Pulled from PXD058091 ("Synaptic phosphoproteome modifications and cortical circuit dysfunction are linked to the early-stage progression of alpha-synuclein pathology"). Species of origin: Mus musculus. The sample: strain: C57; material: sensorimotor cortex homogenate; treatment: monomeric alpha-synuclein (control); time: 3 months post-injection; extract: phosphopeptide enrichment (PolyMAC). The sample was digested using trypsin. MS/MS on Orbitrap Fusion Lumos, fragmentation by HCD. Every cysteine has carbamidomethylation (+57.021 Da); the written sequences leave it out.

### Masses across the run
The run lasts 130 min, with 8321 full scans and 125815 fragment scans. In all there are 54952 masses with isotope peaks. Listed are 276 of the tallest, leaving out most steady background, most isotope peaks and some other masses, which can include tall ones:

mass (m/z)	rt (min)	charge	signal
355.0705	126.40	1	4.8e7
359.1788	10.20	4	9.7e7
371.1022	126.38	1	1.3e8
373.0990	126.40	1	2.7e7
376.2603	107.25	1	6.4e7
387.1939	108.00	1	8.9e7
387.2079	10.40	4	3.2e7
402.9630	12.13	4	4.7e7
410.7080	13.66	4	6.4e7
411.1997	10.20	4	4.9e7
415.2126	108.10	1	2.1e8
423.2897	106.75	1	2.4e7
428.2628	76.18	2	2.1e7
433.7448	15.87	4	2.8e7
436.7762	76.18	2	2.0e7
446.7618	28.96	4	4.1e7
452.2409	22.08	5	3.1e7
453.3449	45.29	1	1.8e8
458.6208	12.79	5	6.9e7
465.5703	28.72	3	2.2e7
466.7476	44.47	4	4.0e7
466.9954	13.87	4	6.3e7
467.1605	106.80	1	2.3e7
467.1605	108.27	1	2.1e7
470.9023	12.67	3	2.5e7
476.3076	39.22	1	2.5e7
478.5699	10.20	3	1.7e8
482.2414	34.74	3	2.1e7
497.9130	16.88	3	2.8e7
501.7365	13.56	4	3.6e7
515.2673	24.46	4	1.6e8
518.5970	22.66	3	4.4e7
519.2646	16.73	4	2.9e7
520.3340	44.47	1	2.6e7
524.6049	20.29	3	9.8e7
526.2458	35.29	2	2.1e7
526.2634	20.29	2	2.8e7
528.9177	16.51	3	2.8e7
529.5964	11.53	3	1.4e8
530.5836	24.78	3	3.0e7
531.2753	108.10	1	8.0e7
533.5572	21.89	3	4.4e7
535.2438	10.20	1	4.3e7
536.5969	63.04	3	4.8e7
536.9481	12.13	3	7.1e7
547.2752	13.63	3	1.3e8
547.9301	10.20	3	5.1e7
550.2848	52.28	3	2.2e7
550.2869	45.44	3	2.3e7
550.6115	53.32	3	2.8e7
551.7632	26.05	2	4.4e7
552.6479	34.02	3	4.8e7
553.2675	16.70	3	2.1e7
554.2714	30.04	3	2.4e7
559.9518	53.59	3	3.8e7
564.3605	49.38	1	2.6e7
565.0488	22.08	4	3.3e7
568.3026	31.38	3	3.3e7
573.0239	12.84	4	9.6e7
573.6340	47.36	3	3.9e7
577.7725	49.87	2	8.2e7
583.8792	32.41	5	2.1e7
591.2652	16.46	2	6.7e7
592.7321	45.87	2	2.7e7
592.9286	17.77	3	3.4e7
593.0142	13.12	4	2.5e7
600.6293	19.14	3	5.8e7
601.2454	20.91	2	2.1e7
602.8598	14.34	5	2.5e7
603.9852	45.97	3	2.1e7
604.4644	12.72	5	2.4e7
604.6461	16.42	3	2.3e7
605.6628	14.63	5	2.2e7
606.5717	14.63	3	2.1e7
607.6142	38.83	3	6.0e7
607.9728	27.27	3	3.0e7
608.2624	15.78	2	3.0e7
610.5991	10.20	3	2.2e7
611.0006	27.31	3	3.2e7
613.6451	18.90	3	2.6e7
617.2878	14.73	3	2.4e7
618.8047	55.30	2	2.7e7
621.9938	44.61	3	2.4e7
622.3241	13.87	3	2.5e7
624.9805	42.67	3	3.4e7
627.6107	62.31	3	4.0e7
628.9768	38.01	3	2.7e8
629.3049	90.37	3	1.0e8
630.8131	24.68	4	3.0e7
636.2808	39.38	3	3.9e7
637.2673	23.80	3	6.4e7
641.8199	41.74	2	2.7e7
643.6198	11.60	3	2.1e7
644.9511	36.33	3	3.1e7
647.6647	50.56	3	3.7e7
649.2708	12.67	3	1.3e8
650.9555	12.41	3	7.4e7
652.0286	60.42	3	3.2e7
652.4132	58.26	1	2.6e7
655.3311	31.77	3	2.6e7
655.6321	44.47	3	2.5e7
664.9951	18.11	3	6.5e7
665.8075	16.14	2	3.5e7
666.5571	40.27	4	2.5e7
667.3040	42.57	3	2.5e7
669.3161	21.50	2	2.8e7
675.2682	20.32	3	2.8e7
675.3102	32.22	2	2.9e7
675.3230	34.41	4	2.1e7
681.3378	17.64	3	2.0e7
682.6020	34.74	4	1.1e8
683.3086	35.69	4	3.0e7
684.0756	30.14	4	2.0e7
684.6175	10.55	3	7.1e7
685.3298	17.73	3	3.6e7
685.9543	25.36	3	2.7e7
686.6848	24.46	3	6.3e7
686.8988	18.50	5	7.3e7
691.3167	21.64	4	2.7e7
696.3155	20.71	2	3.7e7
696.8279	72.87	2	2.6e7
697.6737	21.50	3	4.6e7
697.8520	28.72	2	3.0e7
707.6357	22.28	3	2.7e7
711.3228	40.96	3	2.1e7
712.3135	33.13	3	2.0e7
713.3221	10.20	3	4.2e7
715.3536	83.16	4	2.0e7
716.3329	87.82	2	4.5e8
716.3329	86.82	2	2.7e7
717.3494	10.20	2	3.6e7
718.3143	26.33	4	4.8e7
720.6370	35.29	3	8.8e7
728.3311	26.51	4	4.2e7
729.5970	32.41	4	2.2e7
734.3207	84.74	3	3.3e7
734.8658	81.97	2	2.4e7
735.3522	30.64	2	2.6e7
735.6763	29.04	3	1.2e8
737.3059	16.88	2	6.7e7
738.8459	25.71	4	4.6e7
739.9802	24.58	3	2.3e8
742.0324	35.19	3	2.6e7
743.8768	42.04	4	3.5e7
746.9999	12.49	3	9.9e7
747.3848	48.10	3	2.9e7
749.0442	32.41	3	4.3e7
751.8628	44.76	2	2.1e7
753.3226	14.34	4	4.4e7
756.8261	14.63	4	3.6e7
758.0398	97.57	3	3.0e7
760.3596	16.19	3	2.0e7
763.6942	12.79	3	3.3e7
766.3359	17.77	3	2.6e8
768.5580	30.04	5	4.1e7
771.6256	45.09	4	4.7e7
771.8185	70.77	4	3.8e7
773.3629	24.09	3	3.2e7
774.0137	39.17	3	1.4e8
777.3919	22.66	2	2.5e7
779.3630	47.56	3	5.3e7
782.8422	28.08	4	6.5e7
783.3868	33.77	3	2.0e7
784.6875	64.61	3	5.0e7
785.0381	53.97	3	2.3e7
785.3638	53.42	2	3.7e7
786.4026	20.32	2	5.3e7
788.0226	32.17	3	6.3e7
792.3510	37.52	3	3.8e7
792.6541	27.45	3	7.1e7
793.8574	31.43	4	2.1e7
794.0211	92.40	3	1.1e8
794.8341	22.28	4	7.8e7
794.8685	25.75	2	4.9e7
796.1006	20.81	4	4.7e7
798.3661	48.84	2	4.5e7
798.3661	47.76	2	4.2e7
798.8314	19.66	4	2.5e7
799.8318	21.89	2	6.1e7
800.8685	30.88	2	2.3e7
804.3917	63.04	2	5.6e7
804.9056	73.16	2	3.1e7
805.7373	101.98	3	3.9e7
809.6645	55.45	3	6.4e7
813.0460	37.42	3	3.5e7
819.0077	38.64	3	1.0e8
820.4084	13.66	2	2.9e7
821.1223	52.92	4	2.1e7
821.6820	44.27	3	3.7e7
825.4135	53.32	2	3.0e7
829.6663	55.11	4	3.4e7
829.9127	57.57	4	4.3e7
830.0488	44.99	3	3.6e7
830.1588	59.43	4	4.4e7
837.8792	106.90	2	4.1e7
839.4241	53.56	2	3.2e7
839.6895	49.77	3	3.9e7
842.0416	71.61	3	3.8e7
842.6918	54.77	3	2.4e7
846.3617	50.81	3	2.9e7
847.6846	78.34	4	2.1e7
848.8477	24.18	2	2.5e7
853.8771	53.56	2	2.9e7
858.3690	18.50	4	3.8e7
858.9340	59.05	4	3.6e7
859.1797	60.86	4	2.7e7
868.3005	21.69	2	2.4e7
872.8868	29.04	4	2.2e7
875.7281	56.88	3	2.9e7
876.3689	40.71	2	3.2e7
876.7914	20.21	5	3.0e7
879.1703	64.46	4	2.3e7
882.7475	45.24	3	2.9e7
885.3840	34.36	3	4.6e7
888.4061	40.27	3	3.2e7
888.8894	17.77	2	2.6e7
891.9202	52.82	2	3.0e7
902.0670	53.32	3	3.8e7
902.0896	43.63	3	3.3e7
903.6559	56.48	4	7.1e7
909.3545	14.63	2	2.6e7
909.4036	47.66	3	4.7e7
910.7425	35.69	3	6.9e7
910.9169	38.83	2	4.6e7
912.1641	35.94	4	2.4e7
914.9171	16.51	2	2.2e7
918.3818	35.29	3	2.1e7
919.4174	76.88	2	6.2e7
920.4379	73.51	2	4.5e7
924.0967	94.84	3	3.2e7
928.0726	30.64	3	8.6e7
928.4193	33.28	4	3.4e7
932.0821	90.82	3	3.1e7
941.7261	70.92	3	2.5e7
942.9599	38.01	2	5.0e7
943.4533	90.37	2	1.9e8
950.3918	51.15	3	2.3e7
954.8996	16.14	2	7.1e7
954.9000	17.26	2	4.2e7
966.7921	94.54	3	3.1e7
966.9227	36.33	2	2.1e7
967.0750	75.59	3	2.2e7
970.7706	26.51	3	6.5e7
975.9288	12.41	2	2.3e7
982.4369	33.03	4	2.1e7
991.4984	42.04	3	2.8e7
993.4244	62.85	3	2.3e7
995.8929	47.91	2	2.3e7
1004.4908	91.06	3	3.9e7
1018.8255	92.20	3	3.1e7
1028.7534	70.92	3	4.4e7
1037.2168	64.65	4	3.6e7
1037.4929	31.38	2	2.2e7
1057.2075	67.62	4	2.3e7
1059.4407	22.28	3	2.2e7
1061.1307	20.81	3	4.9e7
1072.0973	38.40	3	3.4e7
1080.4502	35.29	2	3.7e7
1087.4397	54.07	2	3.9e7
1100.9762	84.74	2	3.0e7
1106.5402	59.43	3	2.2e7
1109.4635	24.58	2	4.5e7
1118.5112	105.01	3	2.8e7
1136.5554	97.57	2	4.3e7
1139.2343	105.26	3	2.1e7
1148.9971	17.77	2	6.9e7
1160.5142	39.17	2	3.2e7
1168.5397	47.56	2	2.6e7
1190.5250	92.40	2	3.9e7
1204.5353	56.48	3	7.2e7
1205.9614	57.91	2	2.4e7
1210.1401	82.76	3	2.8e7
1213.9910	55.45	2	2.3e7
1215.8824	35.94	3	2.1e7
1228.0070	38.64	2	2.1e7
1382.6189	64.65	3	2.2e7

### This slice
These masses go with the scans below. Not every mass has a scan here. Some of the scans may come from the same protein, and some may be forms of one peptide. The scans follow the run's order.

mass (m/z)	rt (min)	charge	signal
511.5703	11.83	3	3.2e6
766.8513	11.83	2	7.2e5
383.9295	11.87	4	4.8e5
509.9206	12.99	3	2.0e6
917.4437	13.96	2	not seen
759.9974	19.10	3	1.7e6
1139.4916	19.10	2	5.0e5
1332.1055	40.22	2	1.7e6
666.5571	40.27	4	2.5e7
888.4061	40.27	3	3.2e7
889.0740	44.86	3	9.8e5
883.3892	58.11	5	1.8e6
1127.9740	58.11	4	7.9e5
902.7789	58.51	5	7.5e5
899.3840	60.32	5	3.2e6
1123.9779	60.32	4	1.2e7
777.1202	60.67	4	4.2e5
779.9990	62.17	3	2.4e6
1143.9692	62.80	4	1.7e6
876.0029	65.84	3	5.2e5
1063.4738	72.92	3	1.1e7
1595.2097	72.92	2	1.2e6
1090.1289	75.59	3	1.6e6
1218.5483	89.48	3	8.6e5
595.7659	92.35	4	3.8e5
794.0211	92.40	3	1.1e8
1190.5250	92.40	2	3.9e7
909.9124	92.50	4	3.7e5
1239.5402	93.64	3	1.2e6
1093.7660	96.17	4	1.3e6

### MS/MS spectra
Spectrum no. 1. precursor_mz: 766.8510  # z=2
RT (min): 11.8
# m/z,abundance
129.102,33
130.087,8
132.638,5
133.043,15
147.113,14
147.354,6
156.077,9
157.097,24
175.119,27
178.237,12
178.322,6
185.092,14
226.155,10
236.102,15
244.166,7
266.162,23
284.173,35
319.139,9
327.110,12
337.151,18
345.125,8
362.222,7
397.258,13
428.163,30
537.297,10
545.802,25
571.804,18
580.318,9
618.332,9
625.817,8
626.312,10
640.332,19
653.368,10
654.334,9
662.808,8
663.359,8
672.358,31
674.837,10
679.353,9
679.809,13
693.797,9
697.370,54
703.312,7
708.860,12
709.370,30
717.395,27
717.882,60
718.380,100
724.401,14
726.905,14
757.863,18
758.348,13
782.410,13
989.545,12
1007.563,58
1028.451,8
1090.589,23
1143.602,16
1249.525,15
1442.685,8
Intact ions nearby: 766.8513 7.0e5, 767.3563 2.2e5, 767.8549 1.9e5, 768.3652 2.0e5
Candidates, best first: {"SPCT[Phospho]PKEQQLHK": "very strong, 99%"}
Peak identities:
y8: 1007.563
y2: 284.173
y1-H2O: 129.102
b4-H3PO4: 428.163
y9-H3PO4++: 545.802
a2: 157.097
y2-H2O: 266.162
y9-H3PO4: 1090.589
Imm-C(cam): 133.043
b10: 1249.525
b2: 185.092
int(PKEQQL): 724.401
y1: 147.113
y6: 782.410
prec-NH3++: 758.348
y3: 397.258
y8-H2O: 989.545
b3-H2O: 327.110
y5: 653.368
b11++: 693.797
y10-H3PO4++: 625.817
y1-NH3: 130.087
b3: 345.125

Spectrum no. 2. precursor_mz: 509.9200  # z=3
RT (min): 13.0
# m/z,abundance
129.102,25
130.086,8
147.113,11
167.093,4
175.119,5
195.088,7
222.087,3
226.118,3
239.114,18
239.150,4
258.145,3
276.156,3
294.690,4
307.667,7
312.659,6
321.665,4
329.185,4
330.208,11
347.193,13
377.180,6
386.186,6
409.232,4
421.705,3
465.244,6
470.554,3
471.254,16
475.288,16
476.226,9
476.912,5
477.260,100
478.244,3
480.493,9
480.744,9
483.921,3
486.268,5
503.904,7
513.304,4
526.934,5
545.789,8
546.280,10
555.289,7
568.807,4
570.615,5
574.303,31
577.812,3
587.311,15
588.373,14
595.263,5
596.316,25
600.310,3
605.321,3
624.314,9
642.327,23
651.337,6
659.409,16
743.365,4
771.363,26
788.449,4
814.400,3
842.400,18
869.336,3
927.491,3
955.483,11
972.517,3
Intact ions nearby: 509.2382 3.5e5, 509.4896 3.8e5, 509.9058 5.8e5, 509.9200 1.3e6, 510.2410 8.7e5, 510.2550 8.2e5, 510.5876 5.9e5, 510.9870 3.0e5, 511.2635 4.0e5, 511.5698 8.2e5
Candidates, best first: {"VRTES[Phospho]SEALKAEK": "moderate, 70%", "VRTESS[Phospho]EALKAEK": "very weak, 25%"}
Peak identities, taking the likeliest candidate:
prec-H3PO4+++: 477.260
b7-H3PO4: 771.363
y1-H2O: 129.102
b6-H3PO4: 642.327
b8-H3PO4: 842.400
y6: 659.409
y4: 475.288
y5: 588.373
y3: 347.193
b9-H3PO4: 955.483
y1: 147.113
y6++: 330.208
y1-NH3: 130.086
b5-H3PO4: 555.289
b7-H3PO4++: 386.186
b4: 486.268
y5++: 294.690
b2-NH3: 239.150
b6-H3PO4++: 321.665
y3-H2O: 329.185
y7: 788.449
b11-H3PO4++: 577.812
b9-H3PO4++: 478.244
b8-H3PO4++: 421.705
b7: 869.336
y2-H2O: 258.145
y2: 276.156

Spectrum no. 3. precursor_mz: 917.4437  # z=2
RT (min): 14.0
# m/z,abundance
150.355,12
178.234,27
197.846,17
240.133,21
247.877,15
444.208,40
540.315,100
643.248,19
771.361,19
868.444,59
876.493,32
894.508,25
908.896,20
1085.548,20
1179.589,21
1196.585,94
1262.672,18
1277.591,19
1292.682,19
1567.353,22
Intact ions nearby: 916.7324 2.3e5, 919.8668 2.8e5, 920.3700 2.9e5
Candidates, best first: {"GEKELSSEPRT[Phospho]PPAQK": "weak, 60%", "GEKELSS[Phospho]EPRTPPAQK": "very weak, 15%", "GEKELS[Phospho]SEPRTPPAQK": "very weak, 15%"}
Peak identities, taking the likeliest candidate:
y5: 540.315
b11-H3PO4: 1196.585
prec-H3PO4++: 868.444
b4: 444.208
y8-H3PO4: 876.493
y11-H3PO4: 1179.589
y11: 1277.591
b14-H2O++: 771.361
y12-H3PO4: 1292.682

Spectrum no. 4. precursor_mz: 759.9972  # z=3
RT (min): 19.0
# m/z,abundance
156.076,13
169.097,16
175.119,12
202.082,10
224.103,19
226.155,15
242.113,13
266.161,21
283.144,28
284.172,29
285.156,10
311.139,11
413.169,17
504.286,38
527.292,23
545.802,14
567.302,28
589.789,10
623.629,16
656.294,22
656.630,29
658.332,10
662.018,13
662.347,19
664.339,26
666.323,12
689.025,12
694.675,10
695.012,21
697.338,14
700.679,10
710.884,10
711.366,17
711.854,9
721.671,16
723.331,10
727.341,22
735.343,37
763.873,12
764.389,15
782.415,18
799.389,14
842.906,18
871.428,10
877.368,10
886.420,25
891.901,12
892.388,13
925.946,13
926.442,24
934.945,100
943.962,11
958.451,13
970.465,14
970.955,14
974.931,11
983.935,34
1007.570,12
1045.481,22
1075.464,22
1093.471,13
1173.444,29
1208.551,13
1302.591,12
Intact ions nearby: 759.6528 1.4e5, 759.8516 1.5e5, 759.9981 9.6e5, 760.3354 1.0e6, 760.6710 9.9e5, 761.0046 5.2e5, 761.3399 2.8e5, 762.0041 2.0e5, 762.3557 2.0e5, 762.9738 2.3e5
Relative to scan 1, this peptide measures about 745.28 Da heavier. Shared peaks include that scan's y2, y6 and y8.
Candidates, best first: {"[Gln->pyro-Glu]-QEATPRS[Phospho]PCT[Phospho]PKEQQLHK": "very strong, 99%"}
Peak identities:
y15-H3PO4++: 934.945
y8++: 504.286
b7-H3PO4: 735.343
y15++: 983.935
y15+++ iso1: 656.630
b10-H3PO4: 1173.444
y2: 284.172
y15+++: 656.294
prec-H3PO4+++: 727.341
y17-NH3++: 1075.464
y2-H2O: 266.161
y6: 782.415
b4: 413.169
y9-H3PO4++: 545.802
y16-H3PO4++: 970.465
b15-H3PO4++: 892.388
b6: 666.323
y8: 1007.570
y15-H2O++: 974.931
y11++: 723.331

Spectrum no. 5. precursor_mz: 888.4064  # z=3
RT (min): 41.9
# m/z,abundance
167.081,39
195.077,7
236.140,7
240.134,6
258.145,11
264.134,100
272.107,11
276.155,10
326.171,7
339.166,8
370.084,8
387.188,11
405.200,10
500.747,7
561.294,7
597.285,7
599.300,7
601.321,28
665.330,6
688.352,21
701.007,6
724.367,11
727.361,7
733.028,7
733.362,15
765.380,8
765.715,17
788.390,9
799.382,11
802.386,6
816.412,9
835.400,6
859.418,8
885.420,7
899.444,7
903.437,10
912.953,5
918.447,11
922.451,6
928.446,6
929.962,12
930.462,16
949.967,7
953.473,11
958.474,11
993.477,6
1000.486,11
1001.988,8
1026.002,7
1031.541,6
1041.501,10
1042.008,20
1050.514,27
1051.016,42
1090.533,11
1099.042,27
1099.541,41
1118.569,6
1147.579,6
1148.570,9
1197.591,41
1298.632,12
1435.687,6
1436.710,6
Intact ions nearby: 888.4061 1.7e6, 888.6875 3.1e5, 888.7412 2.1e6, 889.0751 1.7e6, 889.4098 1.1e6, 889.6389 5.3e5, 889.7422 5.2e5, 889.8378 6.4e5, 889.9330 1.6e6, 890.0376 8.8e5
Candidates, best first: {"MAS[Phospho]PPPSGPPSAAHTPFHQSPVEEK": "very strong, 99%"}
Peak identities:
y20++ iso1: 1051.016
y21++ iso1: 1099.541
y10: 1197.591
y5: 601.321
y20++: 1050.514
y21++: 1099.042
y6: 688.352
y20-NH3++: 1042.008
y22+++ iso1: 765.715
y17++ iso1: 930.462
y17++: 929.962
y11: 1298.632
b3-H3PO4: 272.107
y18++: 958.474
y8: 953.473
y3-H2O: 387.188
y7-NH3: 799.382
y2-H2O: 258.145
y21-NH3++: 1090.533
y2: 276.155
y20-H2O++: 1041.501
y3: 405.200
y7: 816.412
int(PPSG): 339.166
y22+++: 765.380
y19++: 1001.988
b3: 370.084
int(PVE): 326.171
y18-NH3++: 949.967
y10++: 599.300
y12: 1435.687
y22++: 1147.579
y19-NH3++: 993.477

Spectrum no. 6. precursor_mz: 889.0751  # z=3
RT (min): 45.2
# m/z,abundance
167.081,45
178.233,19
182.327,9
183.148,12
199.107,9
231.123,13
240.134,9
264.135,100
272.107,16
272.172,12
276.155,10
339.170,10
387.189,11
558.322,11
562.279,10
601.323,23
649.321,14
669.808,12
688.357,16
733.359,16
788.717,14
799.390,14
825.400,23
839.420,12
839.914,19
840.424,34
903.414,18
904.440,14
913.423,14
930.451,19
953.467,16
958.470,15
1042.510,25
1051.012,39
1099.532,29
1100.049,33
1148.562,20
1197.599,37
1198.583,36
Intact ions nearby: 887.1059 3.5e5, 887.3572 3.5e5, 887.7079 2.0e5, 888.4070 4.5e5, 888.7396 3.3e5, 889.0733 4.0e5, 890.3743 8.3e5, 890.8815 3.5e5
Candidates, best first: {"MAS[Phospho]PPPSGPPSAAHTPFHQSPVEEK selected as M+2": "moderate, 75%", "MASPPPS[Phospho]GPPSAAHTPFHQSPVEEK selected as M+2": "very weak, 5%"}
Peak identities, taking the likeliest candidate:
y10: 1197.599
y5: 601.323
y6: 688.357
b16-H3PO4++: 733.359
b3-H3PO4: 272.107
y8: 953.467
y18++: 958.470
y7-NH3: 799.390
y3-H2O: 387.189
int(PPSG): 339.170
y2: 276.155

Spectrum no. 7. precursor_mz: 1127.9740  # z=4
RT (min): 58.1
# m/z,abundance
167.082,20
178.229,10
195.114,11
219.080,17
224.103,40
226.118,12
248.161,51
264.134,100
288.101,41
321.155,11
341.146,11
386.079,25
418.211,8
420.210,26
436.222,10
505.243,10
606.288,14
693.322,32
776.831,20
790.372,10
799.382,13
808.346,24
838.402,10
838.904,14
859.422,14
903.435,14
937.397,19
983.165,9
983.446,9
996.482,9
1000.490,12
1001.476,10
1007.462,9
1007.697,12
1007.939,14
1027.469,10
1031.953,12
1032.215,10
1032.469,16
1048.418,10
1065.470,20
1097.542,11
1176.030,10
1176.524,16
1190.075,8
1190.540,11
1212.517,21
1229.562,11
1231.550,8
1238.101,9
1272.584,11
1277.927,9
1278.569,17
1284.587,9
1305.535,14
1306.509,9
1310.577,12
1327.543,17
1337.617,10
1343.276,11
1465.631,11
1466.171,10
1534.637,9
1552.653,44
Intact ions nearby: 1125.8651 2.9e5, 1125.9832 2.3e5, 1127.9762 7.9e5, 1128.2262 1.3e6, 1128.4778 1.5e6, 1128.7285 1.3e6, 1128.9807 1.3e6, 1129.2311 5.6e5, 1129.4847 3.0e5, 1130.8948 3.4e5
Candidates, best first: {"M[Oxidation]AS[Phospho]PPPSGPPSAAHTPFHQS[Phospho]PVEEKSEPQDFQEDSWGDTK": "weak, 50%", "M[Oxidation]AS[Phospho]PPPSGPPSAAHT[Phospho]PFHQSPVEEKSEPQDFQEDSWGDTK": "very weak, 20%", "M[Oxidation]AS[Phospho]PPPS[Phospho]GPPSAAHTPFHQSPVEEKSEPQDFQEDSWGDTK": "very weak, 10%", "M[Oxidation]AS[Phospho]PPPSGPPS[Phospho]AAHTPFHQSPVEEKSEPQDFQEDSWGDTK": "very weak, 5%"}
Peak identities, taking the likeliest candidate:
y2: 248.161
y13: 1552.653
b3-H3PO4: 288.101
y6: 693.322
y4: 420.210
b3: 386.079
y7: 808.346
y10: 1212.517
y13++: 776.831
y8: 937.397
y11: 1327.543
b2: 219.080
y20++ iso1: 1176.524
y5: 606.288
y35+++: 1310.577
int(PQD): 341.146
y9-NH3: 1048.418
int(PPPSG): 436.222
y20++: 1176.030
y13-H2O: 1534.637

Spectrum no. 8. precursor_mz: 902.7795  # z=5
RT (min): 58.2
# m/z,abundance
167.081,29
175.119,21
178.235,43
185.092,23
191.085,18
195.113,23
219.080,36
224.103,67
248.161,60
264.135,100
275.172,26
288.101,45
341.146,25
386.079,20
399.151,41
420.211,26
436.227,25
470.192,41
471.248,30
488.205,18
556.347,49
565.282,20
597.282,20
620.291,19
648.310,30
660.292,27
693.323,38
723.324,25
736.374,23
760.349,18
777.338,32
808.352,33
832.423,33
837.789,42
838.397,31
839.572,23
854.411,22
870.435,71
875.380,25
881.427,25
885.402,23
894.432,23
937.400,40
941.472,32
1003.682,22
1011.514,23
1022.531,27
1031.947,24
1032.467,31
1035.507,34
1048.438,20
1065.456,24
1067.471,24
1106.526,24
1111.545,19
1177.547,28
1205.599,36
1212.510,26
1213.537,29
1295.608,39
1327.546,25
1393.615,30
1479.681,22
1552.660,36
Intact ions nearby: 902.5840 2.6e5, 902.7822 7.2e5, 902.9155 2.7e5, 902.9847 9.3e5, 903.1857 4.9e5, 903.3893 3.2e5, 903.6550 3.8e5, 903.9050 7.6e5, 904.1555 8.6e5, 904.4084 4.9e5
Candidates, best first: {"M[Oxidation]AS[Phospho]PPPSGPPSAAHTPFHQS[Phospho]PVEEKSEPQDFQEDSWGDTK selected as M+1": "weak, 50%", "M[Oxidation]AS[Phospho]PPPSGPPSAAHT[Phospho]PFHQSPVEEKSEPQDFQEDSWGDTK selected as M+1": "very weak, 20%", "M[Oxidation]AS[Phospho]PPPSGPPS[Phospho]AAHTPFHQSPVEEKSEPQDFQEDSWGDTK selected as M+1": "very weak, 10%", "M[Oxidation]AS[Phospho]PPPSGPPSAAHTPFHQSPVEEKS[Phospho]EPQDFQEDSWGDTK selected as M+1": "very weak, 5%"}
Peak identities, taking the likeliest candidate:
y2: 248.161
b3-H3PO4: 288.101
int(EPQD): 470.192
y8: 937.400
y6: 693.323
b2: 219.080
y13: 1552.660
y7: 808.352
y10: 1212.510
y4: 420.211
int(PQD): 341.146
b8-H3PO4: 723.324
y11: 1327.546
y9: 1065.456
y9-NH3: 1048.438
b3: 386.079
a2: 191.085

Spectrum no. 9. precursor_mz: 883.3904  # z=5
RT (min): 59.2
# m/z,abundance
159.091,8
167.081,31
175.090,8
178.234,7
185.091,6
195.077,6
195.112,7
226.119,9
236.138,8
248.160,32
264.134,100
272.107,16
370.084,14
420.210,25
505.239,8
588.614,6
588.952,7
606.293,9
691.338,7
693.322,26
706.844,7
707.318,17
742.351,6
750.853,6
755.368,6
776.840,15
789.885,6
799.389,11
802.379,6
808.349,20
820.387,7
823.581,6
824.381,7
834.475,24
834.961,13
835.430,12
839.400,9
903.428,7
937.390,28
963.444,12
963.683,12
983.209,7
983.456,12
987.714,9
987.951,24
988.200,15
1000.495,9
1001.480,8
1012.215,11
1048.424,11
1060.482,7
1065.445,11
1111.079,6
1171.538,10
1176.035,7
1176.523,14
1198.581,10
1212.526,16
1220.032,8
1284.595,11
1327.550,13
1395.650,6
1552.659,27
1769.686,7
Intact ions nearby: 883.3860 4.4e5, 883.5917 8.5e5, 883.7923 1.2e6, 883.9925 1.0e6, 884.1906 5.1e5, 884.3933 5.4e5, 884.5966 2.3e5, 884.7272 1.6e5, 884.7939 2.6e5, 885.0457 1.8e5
Candidates, best first: {"MAS[Phospho]PPPSGPPSAAHTPFHQSPVEEKSEPQDFQEDSWGDTK": "moderate, 75%", "MASPPPSGPPSAAHTPFHQS[Phospho]PVEEKSEPQDFQEDSWGDTK": "very weak, 10%"}
Peak identities, taking the likeliest candidate:
y2: 248.160
y8: 937.390
y13: 1552.659
y6: 693.322
y4: 420.210
y7: 808.349
b8-H3PO4: 707.318
b3-H3PO4: 272.107
y10: 1212.526
y13++: 776.840
b3: 370.084
y11: 1327.550
y9-NH3: 1048.424
y9: 1065.445
y5: 606.293
Imm-W: 159.091
a2: 175.090
y20++: 1176.035

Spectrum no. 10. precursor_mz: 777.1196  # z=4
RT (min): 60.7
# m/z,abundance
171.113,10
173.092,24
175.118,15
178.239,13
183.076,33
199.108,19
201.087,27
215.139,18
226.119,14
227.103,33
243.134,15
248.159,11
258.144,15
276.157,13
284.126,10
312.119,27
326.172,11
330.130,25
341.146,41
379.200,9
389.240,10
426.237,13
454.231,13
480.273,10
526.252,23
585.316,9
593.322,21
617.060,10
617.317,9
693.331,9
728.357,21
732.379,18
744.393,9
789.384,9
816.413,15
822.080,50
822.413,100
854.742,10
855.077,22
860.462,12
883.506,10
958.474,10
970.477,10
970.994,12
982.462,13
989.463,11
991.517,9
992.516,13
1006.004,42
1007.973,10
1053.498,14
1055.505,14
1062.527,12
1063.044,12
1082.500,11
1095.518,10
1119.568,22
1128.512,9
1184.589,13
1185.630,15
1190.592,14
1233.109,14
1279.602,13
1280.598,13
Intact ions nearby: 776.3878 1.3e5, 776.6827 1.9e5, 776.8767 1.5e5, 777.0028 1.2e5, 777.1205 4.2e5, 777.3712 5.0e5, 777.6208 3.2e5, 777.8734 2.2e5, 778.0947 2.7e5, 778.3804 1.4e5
Candidates, best first: {"EAELTPENIAAAREES[Phospho]EPEVKEDVIEK": "very strong, 98%"}
Peak identities:
y18-H3PO4++: 1006.004
int(PEN): 341.146
b2-H2O: 183.076
b2: 201.087
b3-H2O: 312.119
b3: 330.130
a2: 173.092
b5-H2O: 526.252
y22+++ iso1: 855.077
y20-H3PO4++: 1119.568
y10++: 593.322
y6: 732.379
y10: 1185.630
y2-H2O: 258.144
y2: 276.157
int(PENI): 454.231
y7: 860.462
int(PEV): 326.172
y22+++: 854.742
y17-H3PO4++: 970.477
y3: 389.240
y8++: 480.273
y5-H2O: 585.316

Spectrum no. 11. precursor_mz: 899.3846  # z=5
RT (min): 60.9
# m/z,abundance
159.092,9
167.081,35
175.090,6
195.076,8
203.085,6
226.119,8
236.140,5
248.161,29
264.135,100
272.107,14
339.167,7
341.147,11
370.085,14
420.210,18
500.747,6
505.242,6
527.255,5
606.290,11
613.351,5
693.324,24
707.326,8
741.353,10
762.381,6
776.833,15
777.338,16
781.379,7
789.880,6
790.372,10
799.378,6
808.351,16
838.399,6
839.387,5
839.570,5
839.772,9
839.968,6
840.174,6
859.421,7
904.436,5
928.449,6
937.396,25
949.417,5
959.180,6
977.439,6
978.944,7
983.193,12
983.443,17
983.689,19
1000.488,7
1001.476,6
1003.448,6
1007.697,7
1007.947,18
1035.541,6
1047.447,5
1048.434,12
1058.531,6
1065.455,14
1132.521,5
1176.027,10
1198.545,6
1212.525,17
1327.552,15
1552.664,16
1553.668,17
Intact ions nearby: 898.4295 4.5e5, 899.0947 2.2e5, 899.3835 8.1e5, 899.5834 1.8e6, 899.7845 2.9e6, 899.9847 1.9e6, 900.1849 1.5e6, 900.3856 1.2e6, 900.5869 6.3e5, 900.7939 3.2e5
Candidates, best first: {"MAS[Phospho]PPPSGPPSAAHTPFHQS[Phospho]PVEEKSEPQDFQEDSWGDTK": "weak, 50%", "MAS[Phospho]PPPSGPPSAAHT[Phospho]PFHQSPVEEKSEPQDFQEDSWGDTK": "very weak, 25%", "MAS[Phospho]PPPSGPPS[Phospho]AAHTPFHQSPVEEKSEPQDFQEDSWGDTK": "very weak, 10%"}
Peak identities, taking the likeliest candidate:
y2: 248.161
y8: 937.396
y6: 693.324
y4: 420.210
y10: 1212.525
y13 iso1: 1553.668
y7: 808.351
y13++ iso1: 777.338
y13: 1552.664
y11: 1327.552
y13++: 776.833
b3-H3PO4: 272.107
b3: 370.085
y9: 1065.455
y9-NH3: 1048.434
int(PQD): 341.147
y5: 606.290
y20++: 1176.027
Imm-W: 159.092
b8-H3PO4: 707.326
int(PPSG): 339.167
a2: 175.090
b2: 203.085
y9-H2O: 1047.447

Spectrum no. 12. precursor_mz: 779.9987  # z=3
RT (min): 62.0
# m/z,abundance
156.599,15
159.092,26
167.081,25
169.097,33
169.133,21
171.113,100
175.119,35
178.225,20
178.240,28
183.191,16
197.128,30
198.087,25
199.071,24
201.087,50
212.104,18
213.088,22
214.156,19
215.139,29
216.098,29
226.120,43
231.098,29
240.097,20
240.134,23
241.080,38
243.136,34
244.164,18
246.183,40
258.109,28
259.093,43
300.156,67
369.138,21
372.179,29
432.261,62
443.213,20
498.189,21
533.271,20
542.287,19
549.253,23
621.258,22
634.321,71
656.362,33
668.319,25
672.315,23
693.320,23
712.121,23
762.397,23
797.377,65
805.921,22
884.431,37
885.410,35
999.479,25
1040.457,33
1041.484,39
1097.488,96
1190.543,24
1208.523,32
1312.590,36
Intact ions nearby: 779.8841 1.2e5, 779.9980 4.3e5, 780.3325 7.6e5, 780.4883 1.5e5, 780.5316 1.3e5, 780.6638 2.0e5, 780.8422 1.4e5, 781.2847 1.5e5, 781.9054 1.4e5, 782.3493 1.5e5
Candidates, best first: {"VAELEEEQSQGS[Phospho]SSYSDWVK": "moderate, 75%", "VAELEEEQSQGSS[Phospho]SYSDWVK": "very weak, 20%"}
Peak identities, taking the likeliest candidate:
b2: 171.113
y10-H3PO4: 1097.488
y5: 634.321
b3: 300.156
y6: 797.377
y3: 432.261
y2: 246.183
y7: 884.431
y12-H3PO4: 1312.590
y9-H3PO4: 1040.457
int(ELE): 372.179
Imm-W: 159.092
y10-H3PO4++: 549.253
int(AELE): 443.213
b5: 542.287

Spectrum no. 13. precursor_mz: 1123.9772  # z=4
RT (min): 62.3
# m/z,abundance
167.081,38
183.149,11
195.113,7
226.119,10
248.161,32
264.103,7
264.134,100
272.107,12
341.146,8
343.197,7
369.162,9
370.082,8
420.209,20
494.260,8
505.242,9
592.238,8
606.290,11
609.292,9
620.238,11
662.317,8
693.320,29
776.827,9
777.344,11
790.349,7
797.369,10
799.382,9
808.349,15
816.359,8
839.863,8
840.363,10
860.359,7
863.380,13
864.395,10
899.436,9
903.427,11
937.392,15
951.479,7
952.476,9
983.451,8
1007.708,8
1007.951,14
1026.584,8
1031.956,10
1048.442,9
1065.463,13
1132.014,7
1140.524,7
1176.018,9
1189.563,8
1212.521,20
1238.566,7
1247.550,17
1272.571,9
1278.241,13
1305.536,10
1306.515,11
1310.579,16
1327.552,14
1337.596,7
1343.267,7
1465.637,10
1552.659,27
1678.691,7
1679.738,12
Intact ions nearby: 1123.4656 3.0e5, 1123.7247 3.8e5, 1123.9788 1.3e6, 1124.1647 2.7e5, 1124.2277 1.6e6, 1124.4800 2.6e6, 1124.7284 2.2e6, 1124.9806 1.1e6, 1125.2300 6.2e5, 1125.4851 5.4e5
Candidates, best first: {"MAS[Phospho]PPPSGPPSAAHTPFHQS[Phospho]PVEEKSEPQDFQEDSWGDTK": "weak, 45%", "MAS[Phospho]PPPSGPPSAAHT[Phospho]PFHQSPVEEKSEPQDFQEDSWGDTK": "very weak, 20%", "MAS[Phospho]PPPS[Phospho]GPPSAAHTPFHQSPVEEKSEPQDFQEDSWGDTK": "very weak, 10%", "MAS[Phospho]PPPSGPPS[Phospho]AAHTPFHQSPVEEKSEPQDFQEDSWGDTK": "very weak, 5%"}
Peak identities, taking the likeliest candidate:
y2: 248.161
y6: 693.320
y13: 1552.659
y10: 1212.521
y4: 420.209
y35+++: 1310.579
y8: 937.392
y7: 808.349
y11: 1327.552
y34+++: 1278.241
y9: 1065.463
b3-H3PO4: 272.107
y5: 606.290
y24++: 1465.637
y13++: 776.827
y20++: 1176.018
b4-H3PO4: 369.162
y9-NH3: 1048.442
b3: 370.082
int(PQD): 341.146
y7-H2O: 790.349

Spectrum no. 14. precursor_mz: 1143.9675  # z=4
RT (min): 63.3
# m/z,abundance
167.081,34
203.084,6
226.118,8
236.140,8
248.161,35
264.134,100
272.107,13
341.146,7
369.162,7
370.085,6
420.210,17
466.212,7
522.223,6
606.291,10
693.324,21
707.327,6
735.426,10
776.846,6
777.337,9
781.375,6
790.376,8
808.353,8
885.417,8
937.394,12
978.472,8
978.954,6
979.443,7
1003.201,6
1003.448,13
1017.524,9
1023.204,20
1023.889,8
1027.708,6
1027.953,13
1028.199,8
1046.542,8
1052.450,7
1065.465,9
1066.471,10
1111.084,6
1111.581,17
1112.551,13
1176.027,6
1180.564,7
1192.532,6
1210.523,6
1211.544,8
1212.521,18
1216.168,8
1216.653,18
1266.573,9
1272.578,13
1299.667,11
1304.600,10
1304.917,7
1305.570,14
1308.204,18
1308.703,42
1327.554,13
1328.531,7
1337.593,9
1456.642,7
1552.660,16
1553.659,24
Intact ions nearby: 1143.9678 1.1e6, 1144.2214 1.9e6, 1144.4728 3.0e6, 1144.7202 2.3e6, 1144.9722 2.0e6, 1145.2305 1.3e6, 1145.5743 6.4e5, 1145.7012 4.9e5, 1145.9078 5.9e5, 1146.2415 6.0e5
Candidates, best first: {"MAS[Phospho]PPPSGPPSAAHT[Phospho]PFHQS[Phospho]PVEEKSEPQDFQEDSWGDTK": "weak, 55%", "MAS[Phospho]PPPSGPPS[Phospho]AAHTPFHQS[Phospho]PVEEKSEPQDFQEDSWGDTK": "very weak, 15%", "MAS[Phospho]PPPSGPPS[Phospho]AAHT[Phospho]PFHQSPVEEKSEPQDFQEDSWGDTK": "very weak, 5%"}
Peak identities, taking the likeliest candidate:
y2: 248.161
y13 iso1: 1553.659
y6: 693.324
y10: 1212.521
y4: 420.210
y13: 1552.660
b3-H3PO4: 272.107
y11: 1327.554
y8: 937.394
y9 iso1: 1066.471
y5: 606.291
y9: 1065.465
y7: 808.353
int(PQD): 341.146
b5-H3PO4: 466.212
b4-H3PO4: 369.162
b2: 203.084
b8-H3PO4: 707.327
b3: 370.085
y21-H3PO4++: 1210.523
y20++: 1176.027

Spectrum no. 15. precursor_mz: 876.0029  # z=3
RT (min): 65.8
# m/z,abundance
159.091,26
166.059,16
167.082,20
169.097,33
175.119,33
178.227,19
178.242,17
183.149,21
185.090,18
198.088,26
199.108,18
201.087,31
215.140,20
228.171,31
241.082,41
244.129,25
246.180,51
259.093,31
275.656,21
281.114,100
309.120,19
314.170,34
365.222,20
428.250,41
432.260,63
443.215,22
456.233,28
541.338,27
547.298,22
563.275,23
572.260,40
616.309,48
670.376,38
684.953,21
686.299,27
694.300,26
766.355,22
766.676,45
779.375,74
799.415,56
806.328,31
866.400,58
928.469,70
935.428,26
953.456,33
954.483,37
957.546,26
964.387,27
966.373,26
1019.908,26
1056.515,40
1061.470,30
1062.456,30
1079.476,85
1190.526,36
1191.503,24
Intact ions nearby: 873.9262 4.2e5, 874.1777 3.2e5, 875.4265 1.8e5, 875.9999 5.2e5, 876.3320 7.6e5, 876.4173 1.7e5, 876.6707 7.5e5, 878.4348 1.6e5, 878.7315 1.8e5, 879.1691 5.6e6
Candidates, best first: {"KVAELEEEQS[Phospho]QGS[Phospho]SSYS[Phospho]DWVK": "weak, 60%", "KVAELEEEQS[Phospho]QGSS[Phospho]SYS[Phospho]DWVK": "very weak, 30%", "KVAELEEEQSQGS[Phospho]S[Phospho]SYS[Phospho]DWVK": "very weak, 5%"}
Peak identities, taking the likeliest candidate:
y6-H3PO4: 779.375
b8: 928.469
y3: 432.260
y7-H3PO4: 866.400
b7: 799.415
y2: 246.180
y5-H3PO4: 616.309
b4: 428.250
b9: 1056.515
b6: 670.376
int(AEL): 314.170
b2: 228.171
y7: 964.387
b5: 541.338
Imm-W: 159.091
b10-H3PO4++: 563.275
int(AELE): 443.215
y4: 547.298

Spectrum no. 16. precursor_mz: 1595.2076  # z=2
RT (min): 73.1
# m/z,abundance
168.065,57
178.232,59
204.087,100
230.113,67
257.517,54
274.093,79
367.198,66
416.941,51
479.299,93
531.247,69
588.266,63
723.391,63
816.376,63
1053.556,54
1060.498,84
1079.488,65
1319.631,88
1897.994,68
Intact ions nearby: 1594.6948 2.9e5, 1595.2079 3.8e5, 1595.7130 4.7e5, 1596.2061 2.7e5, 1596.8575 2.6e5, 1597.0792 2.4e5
Candidates, best first: {"TEATQGLDYVPSAGTIS[Phospho]PTSS[Phospho]LEEDKGFK selected as M+1": "very weak, 20%", "TEATQGLDYVPSAGTIS[Phospho]PTS[Phospho]SLEEDKGFK selected as M+1": "very weak, 15%", "TEATQGLDYVPSAGTIS[Phospho]PT[Phospho]SSLEEDKGFK selected as M+1": "very weak, 10%"}
Peak identities, taking the likeliest candidate:
y4: 479.299
y12-H3PO4: 1319.631
b10-H2O: 1060.498
b5: 531.247
int(AGT): 230.113
b8: 816.376
b6: 588.266

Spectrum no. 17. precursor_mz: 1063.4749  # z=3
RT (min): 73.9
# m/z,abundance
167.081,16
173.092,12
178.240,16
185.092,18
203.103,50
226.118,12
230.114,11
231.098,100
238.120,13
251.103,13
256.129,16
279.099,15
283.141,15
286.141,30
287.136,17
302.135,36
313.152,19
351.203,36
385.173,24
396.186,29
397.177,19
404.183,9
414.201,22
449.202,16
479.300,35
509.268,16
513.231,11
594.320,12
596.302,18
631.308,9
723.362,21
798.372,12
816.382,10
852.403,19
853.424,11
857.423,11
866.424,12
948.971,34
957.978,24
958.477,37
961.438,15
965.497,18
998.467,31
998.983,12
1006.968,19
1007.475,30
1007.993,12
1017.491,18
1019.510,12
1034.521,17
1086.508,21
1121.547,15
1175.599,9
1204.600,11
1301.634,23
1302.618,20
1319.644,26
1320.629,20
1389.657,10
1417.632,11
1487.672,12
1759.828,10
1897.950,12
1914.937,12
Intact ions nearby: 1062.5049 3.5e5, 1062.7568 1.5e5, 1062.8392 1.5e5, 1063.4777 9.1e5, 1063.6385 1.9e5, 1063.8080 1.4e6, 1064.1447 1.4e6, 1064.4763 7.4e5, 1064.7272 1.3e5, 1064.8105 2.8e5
Candidates, best first: {"TEATQGLDYVPSAGTIS[Phospho]PTSS[Phospho]LEEDKGFK": "moderate, 65%", "TEATQGLDYVPS[Phospho]AGTISPTSS[Phospho]LEEDKGFK": "very weak, 5%", "TEATQGLDYVPSAGTIS[Phospho]PTS[Phospho]SLEEDKGFK": "very weak, 5%", "TEATQGLDYVPSAGT[Phospho]ISPTSS[Phospho]LEEDKGFK": "very weak, 5%"}
Peak identities, taking the likeliest candidate:
b2: 231.098
a2: 203.103
y3: 351.203
b3: 302.135
y4: 479.300
y19-H3PO4++ iso1: 1007.475
int(GLD): 286.141
y12-H3PO4: 1319.644
b4-H2O: 385.173
int(QGLD): 414.201
y6: 723.362
y19-H3PO4++: 1006.968
int(PSAG): 313.152
y7: 852.403
y8: 965.497
y9-H3PO4: 1034.521
int(TQG): 287.136
int(GLDY): 449.202
int(PSA): 256.129
y10-H3PO4: 1121.547
b9-H2O: 961.438
int(PSA-H2O): 238.120
b8-H2O: 798.372
y5: 594.320
int(AGT): 230.114
y12: 1417.632
b5-H2O: 513.231
b8: 816.382

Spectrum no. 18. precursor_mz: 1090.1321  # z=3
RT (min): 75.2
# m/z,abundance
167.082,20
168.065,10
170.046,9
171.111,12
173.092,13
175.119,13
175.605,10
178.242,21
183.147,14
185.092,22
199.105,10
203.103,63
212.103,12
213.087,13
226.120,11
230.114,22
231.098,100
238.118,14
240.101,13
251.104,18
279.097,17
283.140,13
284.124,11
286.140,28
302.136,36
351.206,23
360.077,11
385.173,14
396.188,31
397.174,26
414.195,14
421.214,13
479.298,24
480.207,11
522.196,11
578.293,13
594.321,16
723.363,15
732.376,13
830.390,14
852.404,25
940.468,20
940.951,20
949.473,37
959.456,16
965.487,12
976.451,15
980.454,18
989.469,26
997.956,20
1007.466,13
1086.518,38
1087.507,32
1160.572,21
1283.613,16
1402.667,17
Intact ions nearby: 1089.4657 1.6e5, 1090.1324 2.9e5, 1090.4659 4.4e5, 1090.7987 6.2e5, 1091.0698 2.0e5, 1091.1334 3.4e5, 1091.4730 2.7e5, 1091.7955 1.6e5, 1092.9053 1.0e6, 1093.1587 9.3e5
Candidates, best first: {"TEATQGLDYVPS[Phospho]AGTIS[Phospho]PTS[Phospho]SLEEDKGFK": "very weak, 5%", "TEATQGLDYVPS[Phospho]AGTIS[Phospho]PTSS[Phospho]LEEDKGFK": "very weak, 5%", "TEATQGLDY[Phospho]VPS[Phospho]AGTIS[Phospho]PTSSLEEDKGFK": "very weak, 5%", "TEATQGLDY[Phospho]VPSAGTIS[Phospho]PTS[Phospho]SLEEDKGFK": "very weak, 5%"}
Peak identities, taking the likeliest candidate:
b2: 231.098
a2: 203.103
b3: 302.136
int(GLD): 286.140
y7: 852.404
y4: 479.298
y3: 351.206
int(AGT): 230.114
y5: 594.321
y6: 723.363
b4-H2O: 385.173
int(QGLD): 414.195
b2-H2O: 213.087
y8: 965.487
int(AGT-H2O): 212.103
b3-H2O: 284.124

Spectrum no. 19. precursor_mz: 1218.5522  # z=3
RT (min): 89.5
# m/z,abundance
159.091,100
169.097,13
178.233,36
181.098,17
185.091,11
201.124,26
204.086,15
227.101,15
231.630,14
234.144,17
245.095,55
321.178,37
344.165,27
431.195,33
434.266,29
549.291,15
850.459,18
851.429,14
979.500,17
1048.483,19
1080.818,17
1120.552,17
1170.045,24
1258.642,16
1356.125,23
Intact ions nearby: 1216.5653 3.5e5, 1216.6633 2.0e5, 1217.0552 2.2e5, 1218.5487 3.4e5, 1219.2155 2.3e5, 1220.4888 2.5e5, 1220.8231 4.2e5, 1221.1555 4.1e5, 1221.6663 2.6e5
Candidates, best first: {"DLWPM[Oxidation]VSPEDTQSLSFSEES[Phospho]PSKETSLDISSK selected as M+1": "very weak, 15%", "DLWPM[Oxidation]VS[Phospho]PEDTQSLSFSEESPSKETSLDISSK selected as M+1": "very weak, 15%", "DLW[Oxidation]PMVS[Phospho]PEDTQSLSFSEESPSKETSLDISSK selected as M+1": "very weak, 5%"}
Peak identities, taking the likeliest candidate:
Imm-W: 159.091
int(PM[Oxidation]): 245.095
y3: 321.178
y4: 434.266
int(PM[Oxidation]V): 344.165
a2: 201.124
y8: 850.459
y2: 234.144
y9: 979.500
y5: 549.291
int(SP): 185.091

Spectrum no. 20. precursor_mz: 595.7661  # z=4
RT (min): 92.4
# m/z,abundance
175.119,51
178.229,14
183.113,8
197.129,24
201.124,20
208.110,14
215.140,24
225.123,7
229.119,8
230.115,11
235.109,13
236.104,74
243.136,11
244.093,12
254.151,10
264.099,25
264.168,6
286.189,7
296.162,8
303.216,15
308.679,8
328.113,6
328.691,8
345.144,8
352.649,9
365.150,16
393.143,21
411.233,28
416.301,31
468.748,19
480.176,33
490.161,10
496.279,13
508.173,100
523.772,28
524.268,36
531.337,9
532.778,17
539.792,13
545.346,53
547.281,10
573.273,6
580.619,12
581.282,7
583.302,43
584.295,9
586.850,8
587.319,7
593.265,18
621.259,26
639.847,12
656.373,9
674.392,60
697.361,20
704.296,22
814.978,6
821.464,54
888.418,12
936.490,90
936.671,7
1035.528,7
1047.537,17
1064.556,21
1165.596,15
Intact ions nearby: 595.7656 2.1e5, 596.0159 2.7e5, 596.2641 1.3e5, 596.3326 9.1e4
Candidates, best first: {"ELALS[Phospho]S[Phospho]PEDLTQDFEELKR": "very strong, 99%"}
Peak identities:
y7: 936.490
y5: 674.392
y6: 821.464
y4: 545.346
y1: 175.119
y9++: 583.302
y8-NH3++: 524.268
y3: 416.301
y6++: 411.233
y8-H2O++: 523.772
a2: 215.140
y8: 1064.556
int(DL-CO): 201.124
y11++: 697.361
y7++: 468.748
y8++: 532.778
y8-NH3: 1047.537
y2: 303.216
y9: 1165.596
b5-H3PO4: 496.279
int(QD): 244.093
y10++: 639.847
int(TQ): 230.115
b2: 243.136
y5-H2O: 656.373
int(DL): 229.119
y5-H2O++: 328.691
b3-H2O: 296.162
int(TQD): 345.144
b2-H2O: 225.123
y2-NH3: 286.189
y4-H2O++: 264.168

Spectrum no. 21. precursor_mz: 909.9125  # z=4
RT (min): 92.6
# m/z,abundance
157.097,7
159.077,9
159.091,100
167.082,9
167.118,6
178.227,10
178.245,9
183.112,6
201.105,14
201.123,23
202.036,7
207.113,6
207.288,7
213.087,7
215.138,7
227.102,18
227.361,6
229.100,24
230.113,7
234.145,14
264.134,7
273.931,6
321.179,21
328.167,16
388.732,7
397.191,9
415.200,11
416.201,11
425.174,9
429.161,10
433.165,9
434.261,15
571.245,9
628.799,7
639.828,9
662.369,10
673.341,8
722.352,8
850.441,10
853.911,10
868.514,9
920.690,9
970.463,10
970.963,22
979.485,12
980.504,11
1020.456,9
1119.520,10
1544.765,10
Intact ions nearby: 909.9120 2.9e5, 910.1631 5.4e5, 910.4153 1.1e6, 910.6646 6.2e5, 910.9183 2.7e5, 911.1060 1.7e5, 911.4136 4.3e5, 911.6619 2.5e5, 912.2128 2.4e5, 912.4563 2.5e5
Candidates, best first: {"DLWPMVSPEDTQSLSFSEES[Phospho]PSKETSLDISSK": "weak, 45%", "DLWPMVSPEDTQSLS[Phospho]FSEESPSKETSLDISSK": "very weak, 15%", "DLWPMVSPEDTQSLSFS[Phospho]EESPSKETSLDISSK": "very weak, 10%", "DLWPMVSPEDTQSLSFSEESPS[Phospho]KETSLDISSK": "very weak, 10%"}
Peak identities, taking the likeliest candidate:
Imm-W: 159.091
int(PM): 229.100
a2: 201.123
y18-H3PO4++ iso1: 970.963
y3: 321.179
int(PE): 227.102
int(PMV): 328.167
y4: 434.261
int(PM-CO): 201.105
y2: 234.145
y9: 979.485
b3: 415.200
y8: 850.441
y20++: 1119.520
y6: 662.369
y18-H3PO4++: 970.463
int(SPED): 429.161
b3-H2O: 397.191
int(TQ): 230.113

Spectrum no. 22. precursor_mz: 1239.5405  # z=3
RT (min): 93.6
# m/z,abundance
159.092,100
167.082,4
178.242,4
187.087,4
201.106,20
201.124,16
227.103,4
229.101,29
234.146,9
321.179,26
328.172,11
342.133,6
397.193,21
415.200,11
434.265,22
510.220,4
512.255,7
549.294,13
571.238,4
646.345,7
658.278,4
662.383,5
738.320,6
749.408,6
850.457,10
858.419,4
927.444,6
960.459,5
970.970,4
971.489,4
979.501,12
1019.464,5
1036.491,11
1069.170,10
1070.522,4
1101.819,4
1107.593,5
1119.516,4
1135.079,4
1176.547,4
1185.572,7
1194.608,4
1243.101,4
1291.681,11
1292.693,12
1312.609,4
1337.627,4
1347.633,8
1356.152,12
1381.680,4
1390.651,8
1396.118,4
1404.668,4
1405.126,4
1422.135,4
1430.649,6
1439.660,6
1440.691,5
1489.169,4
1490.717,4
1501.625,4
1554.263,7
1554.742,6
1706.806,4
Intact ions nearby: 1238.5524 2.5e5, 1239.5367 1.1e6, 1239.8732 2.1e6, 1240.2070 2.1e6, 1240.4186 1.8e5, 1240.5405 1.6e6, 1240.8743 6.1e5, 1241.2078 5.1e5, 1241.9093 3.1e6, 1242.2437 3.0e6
Candidates, best first: {"DLWPMVS[Phospho]PEDTQSLSFSEES[Phospho]PSKETSLDISSK": "weak, 45%", "DLWPMVS[Phospho]PEDTQSLS[Phospho]FSEESPSKETSLDISSK": "very weak, 20%", "DLWPMVS[Phospho]PEDTQSLSFS[Phospho]EESPSKETSLDISSK": "very weak, 10%", "DLWPMVS[Phospho]PEDTQS[Phospho]LSFSEESPSKETSLDISSK": "very weak, 5%"}
Peak identities, taking the likeliest candidate:
Imm-W: 159.092
int(PM): 229.101
y3: 321.179
y4: 434.265
b3-H2O: 397.193
int(PM-CO): 201.106
a2: 201.124
y5: 549.294
y9: 979.501
y12 iso1: 1292.693
int(PMV): 328.172
b3: 415.200
y12: 1291.681
y8: 850.457
y2: 234.146
b4: 512.255
y12++: 646.345
y7: 749.408
int(PED): 342.133
y18++: 1019.464
y10: 1107.593
y6: 662.383
int(PEDTQ): 571.238
y20++: 1119.516
y25-NH3++: 1396.118
y20-H3PO4++: 1070.522
int(PE): 227.103

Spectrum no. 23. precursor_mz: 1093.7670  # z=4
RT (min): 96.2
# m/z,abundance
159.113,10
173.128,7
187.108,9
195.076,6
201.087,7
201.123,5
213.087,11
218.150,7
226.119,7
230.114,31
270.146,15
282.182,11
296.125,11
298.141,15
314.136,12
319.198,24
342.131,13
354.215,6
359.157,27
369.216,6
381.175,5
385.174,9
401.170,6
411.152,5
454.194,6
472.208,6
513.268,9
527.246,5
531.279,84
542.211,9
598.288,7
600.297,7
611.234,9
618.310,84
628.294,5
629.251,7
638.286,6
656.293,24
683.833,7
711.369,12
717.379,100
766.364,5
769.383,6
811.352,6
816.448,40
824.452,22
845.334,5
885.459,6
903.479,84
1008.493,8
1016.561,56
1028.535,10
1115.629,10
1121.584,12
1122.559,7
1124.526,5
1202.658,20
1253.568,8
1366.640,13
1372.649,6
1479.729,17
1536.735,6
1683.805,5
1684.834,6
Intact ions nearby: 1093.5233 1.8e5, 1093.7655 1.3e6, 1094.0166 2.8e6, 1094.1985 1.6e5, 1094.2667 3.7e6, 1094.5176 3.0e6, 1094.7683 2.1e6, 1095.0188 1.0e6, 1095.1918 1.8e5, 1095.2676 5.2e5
Candidates, best first: {"TQEPAEPQKDELLGFTDQSFS[Phospho]PEDAESLSVLSVVSPDTAK": "weak, 60%", "TQEPAEPQKDELLGFTDQS[Phospho]FSPEDAESLSVLSVVSPDTAK": "very weak, 15%", "TQEPAEPQKDELLGFTDQSFSPEDAES[Phospho]LSVLSVVSPDTAK": "very weak, 10%", "TQEPAEPQKDELLGFT[Phospho]DQSFSPEDAESLSVLSVVSPDTAK": "very weak, 10%"}
Peak identities, taking the likeliest candidate:
y7: 717.379
y9: 903.479
y6: 618.310
y5: 531.279
y10: 1016.561
y8: 816.448
b2: 230.114
b3: 359.157
y3: 319.198
b6: 656.293
y12: 1202.658
b13: 1479.729
int(EPA): 298.141
b3-NH3: 342.131
b12: 1366.640
int(PQKDEL): 711.369
int(PDT): 314.136
int(PDT-H2O): 296.125
b2-NH3: 213.087
y11: 1115.629
int(SV-CO): 159.113
int(PDTA): 385.174
y5-H2O: 513.268
int(PEDAE): 542.211
int(SV): 187.108
b11: 1253.568
int(PQ): 226.119
int(AE): 201.087
y2: 218.150
y6-H2O: 600.297
b12++: 683.833
int(PQKDE): 598.288
int(SPDT): 401.170
y9-H2O: 885.459
b6-H2O: 638.286
int(PQK): 354.215
b10: 1124.526
a6: 628.294
b5: 527.246
y2-NH3: 201.123

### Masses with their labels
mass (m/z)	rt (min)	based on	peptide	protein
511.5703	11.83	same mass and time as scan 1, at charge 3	SPCT[Phospho]PKEQQLHK	Map1a
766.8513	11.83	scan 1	SPCT[Phospho]PKEQQLHK	Map1a
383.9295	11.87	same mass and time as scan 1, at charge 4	SPCT[Phospho]PKEQQLHK	Map1a
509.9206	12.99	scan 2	VRTES[Phospho]SEALKAEK (site uncertain)	Map1a
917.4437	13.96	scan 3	GEKELSSEPRT[Phospho]PPAQK (site uncertain)	Map1a
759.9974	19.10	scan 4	[Gln->pyro-Glu]-QEATPRS[Phospho]PCT[Phospho]PKEQQLHK	Map1a
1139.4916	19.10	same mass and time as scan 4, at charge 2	[Gln->pyro-Glu]-QEATPRS[Phospho]PCT[Phospho]PKEQQLHK	Map1a
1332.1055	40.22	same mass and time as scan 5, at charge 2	MAS[Phospho]PPPSGPPSAAHTPFHQSPVEEK	Map1a
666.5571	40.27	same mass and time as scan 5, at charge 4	MAS[Phospho]PPPSGPPSAAHTPFHQSPVEEK	Map1a
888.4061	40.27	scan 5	MAS[Phospho]PPPSGPPSAAHTPFHQSPVEEK	Map1a
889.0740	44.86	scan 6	MAS[Phospho]PPPSGPPSAAHTPFHQSPVEEK selected as M+2 (site uncertain)	Map1a
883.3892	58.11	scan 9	MAS[Phospho]PPPSGPPSAAHTPFHQSPVEEKSEPQDFQEDSWGDTK (site uncertain)	Map1a
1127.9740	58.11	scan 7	M[Oxidation]AS[Phospho]PPPSGPPSAAHTPFHQS[Phospho]PVEEKSEPQDFQEDSWGDTK (site uncertain)	Map1a
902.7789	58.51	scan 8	M[Oxidation]AS[Phospho]PPPSGPPSAAHTPFHQS[Phospho]PVEEKSEPQDFQEDSWGDTK selected as M+1 (site uncertain)	Map1a
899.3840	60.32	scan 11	MAS[Phospho]PPPSGPPSAAHTPFHQS[Phospho]PVEEKSEPQDFQEDSWGDTK (only a guess)	Map1a, if the peptide is right
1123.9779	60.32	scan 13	MAS[Phospho]PPPSGPPSAAHTPFHQS[Phospho]PVEEKSEPQDFQEDSWGDTK (only a guess)	Map1a, if the peptide is right
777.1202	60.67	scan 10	EAELTPENIAAAREES[Phospho]EPEVKEDVIEK	Map1a
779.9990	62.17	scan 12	VAELEEEQSQGS[Phospho]SSYSDWVK (site uncertain)	Map1a
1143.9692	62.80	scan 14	MAS[Phospho]PPPSGPPSAAHT[Phospho]PFHQS[Phospho]PVEEKSEPQDFQEDSWGDTK (uncertain)	Map1a, if the peptide is right
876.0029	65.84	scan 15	KVAELEEEQS[Phospho]QGS[Phospho]SSYS[Phospho]DWVK (site uncertain)	Map1a
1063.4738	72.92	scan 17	TEATQGLDYVPSAGTIS[Phospho]PTSS[Phospho]LEEDKGFK (site uncertain)	Map1a
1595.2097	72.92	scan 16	TEATQGLDYVPSAGTIS[Phospho]PTSS[Phospho]LEEDKGFK selected as M+1 (only a guess)	Map1a, if the peptide is right
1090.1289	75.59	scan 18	TEATQGLDYVPS[Phospho]AGTIS[Phospho]PTS[Phospho]SLEEDKGFK (only a guess)	Map1a, if the peptide is right
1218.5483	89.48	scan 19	DLWPM[Oxidation]VSPEDTQSLSFSEES[Phospho]PSKETSLDISSK selected as M+1 (only a guess)	Map1a, if the peptide is right
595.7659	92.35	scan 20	ELALS[Phospho]S[Phospho]PEDLTQDFEELKR	Map1a
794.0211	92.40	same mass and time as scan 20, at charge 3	ELALS[Phospho]S[Phospho]PEDLTQDFEELKR	Map1a
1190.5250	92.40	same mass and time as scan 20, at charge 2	ELALS[Phospho]S[Phospho]PEDLTQDFEELKR	Map1a
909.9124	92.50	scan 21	DLWPMVSPEDTQSLSFSEES[Phospho]PSKETSLDISSK (site uncertain)	Map1a
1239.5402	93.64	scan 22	DLWPMVS[Phospho]PEDTQSLSFSEES[Phospho]PSKETSLDISSK (site uncertain)	Map1a
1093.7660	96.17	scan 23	TQEPAEPQKDELLGFTDQSFS[Phospho]PEDAESLSVLSVVSPDTAK (site uncertain)	Map1a

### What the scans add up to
- Scans 1, 2, 3, 4, 5, 6, 7, 8, 9, 10, 12, 15, 17, 20, 21, 22 and 23: 13 peptides of Microtubule-associated protein 1A (Map1a, Q9QYR6). These scans cover residues 105-125, 380-392, 494-509, 522-540, 629-655, 879-907, 989-1028 and 1113-1202 of its 2776 residues. Scans 11, 13, 14, 16, 18 and 19 may belong here too.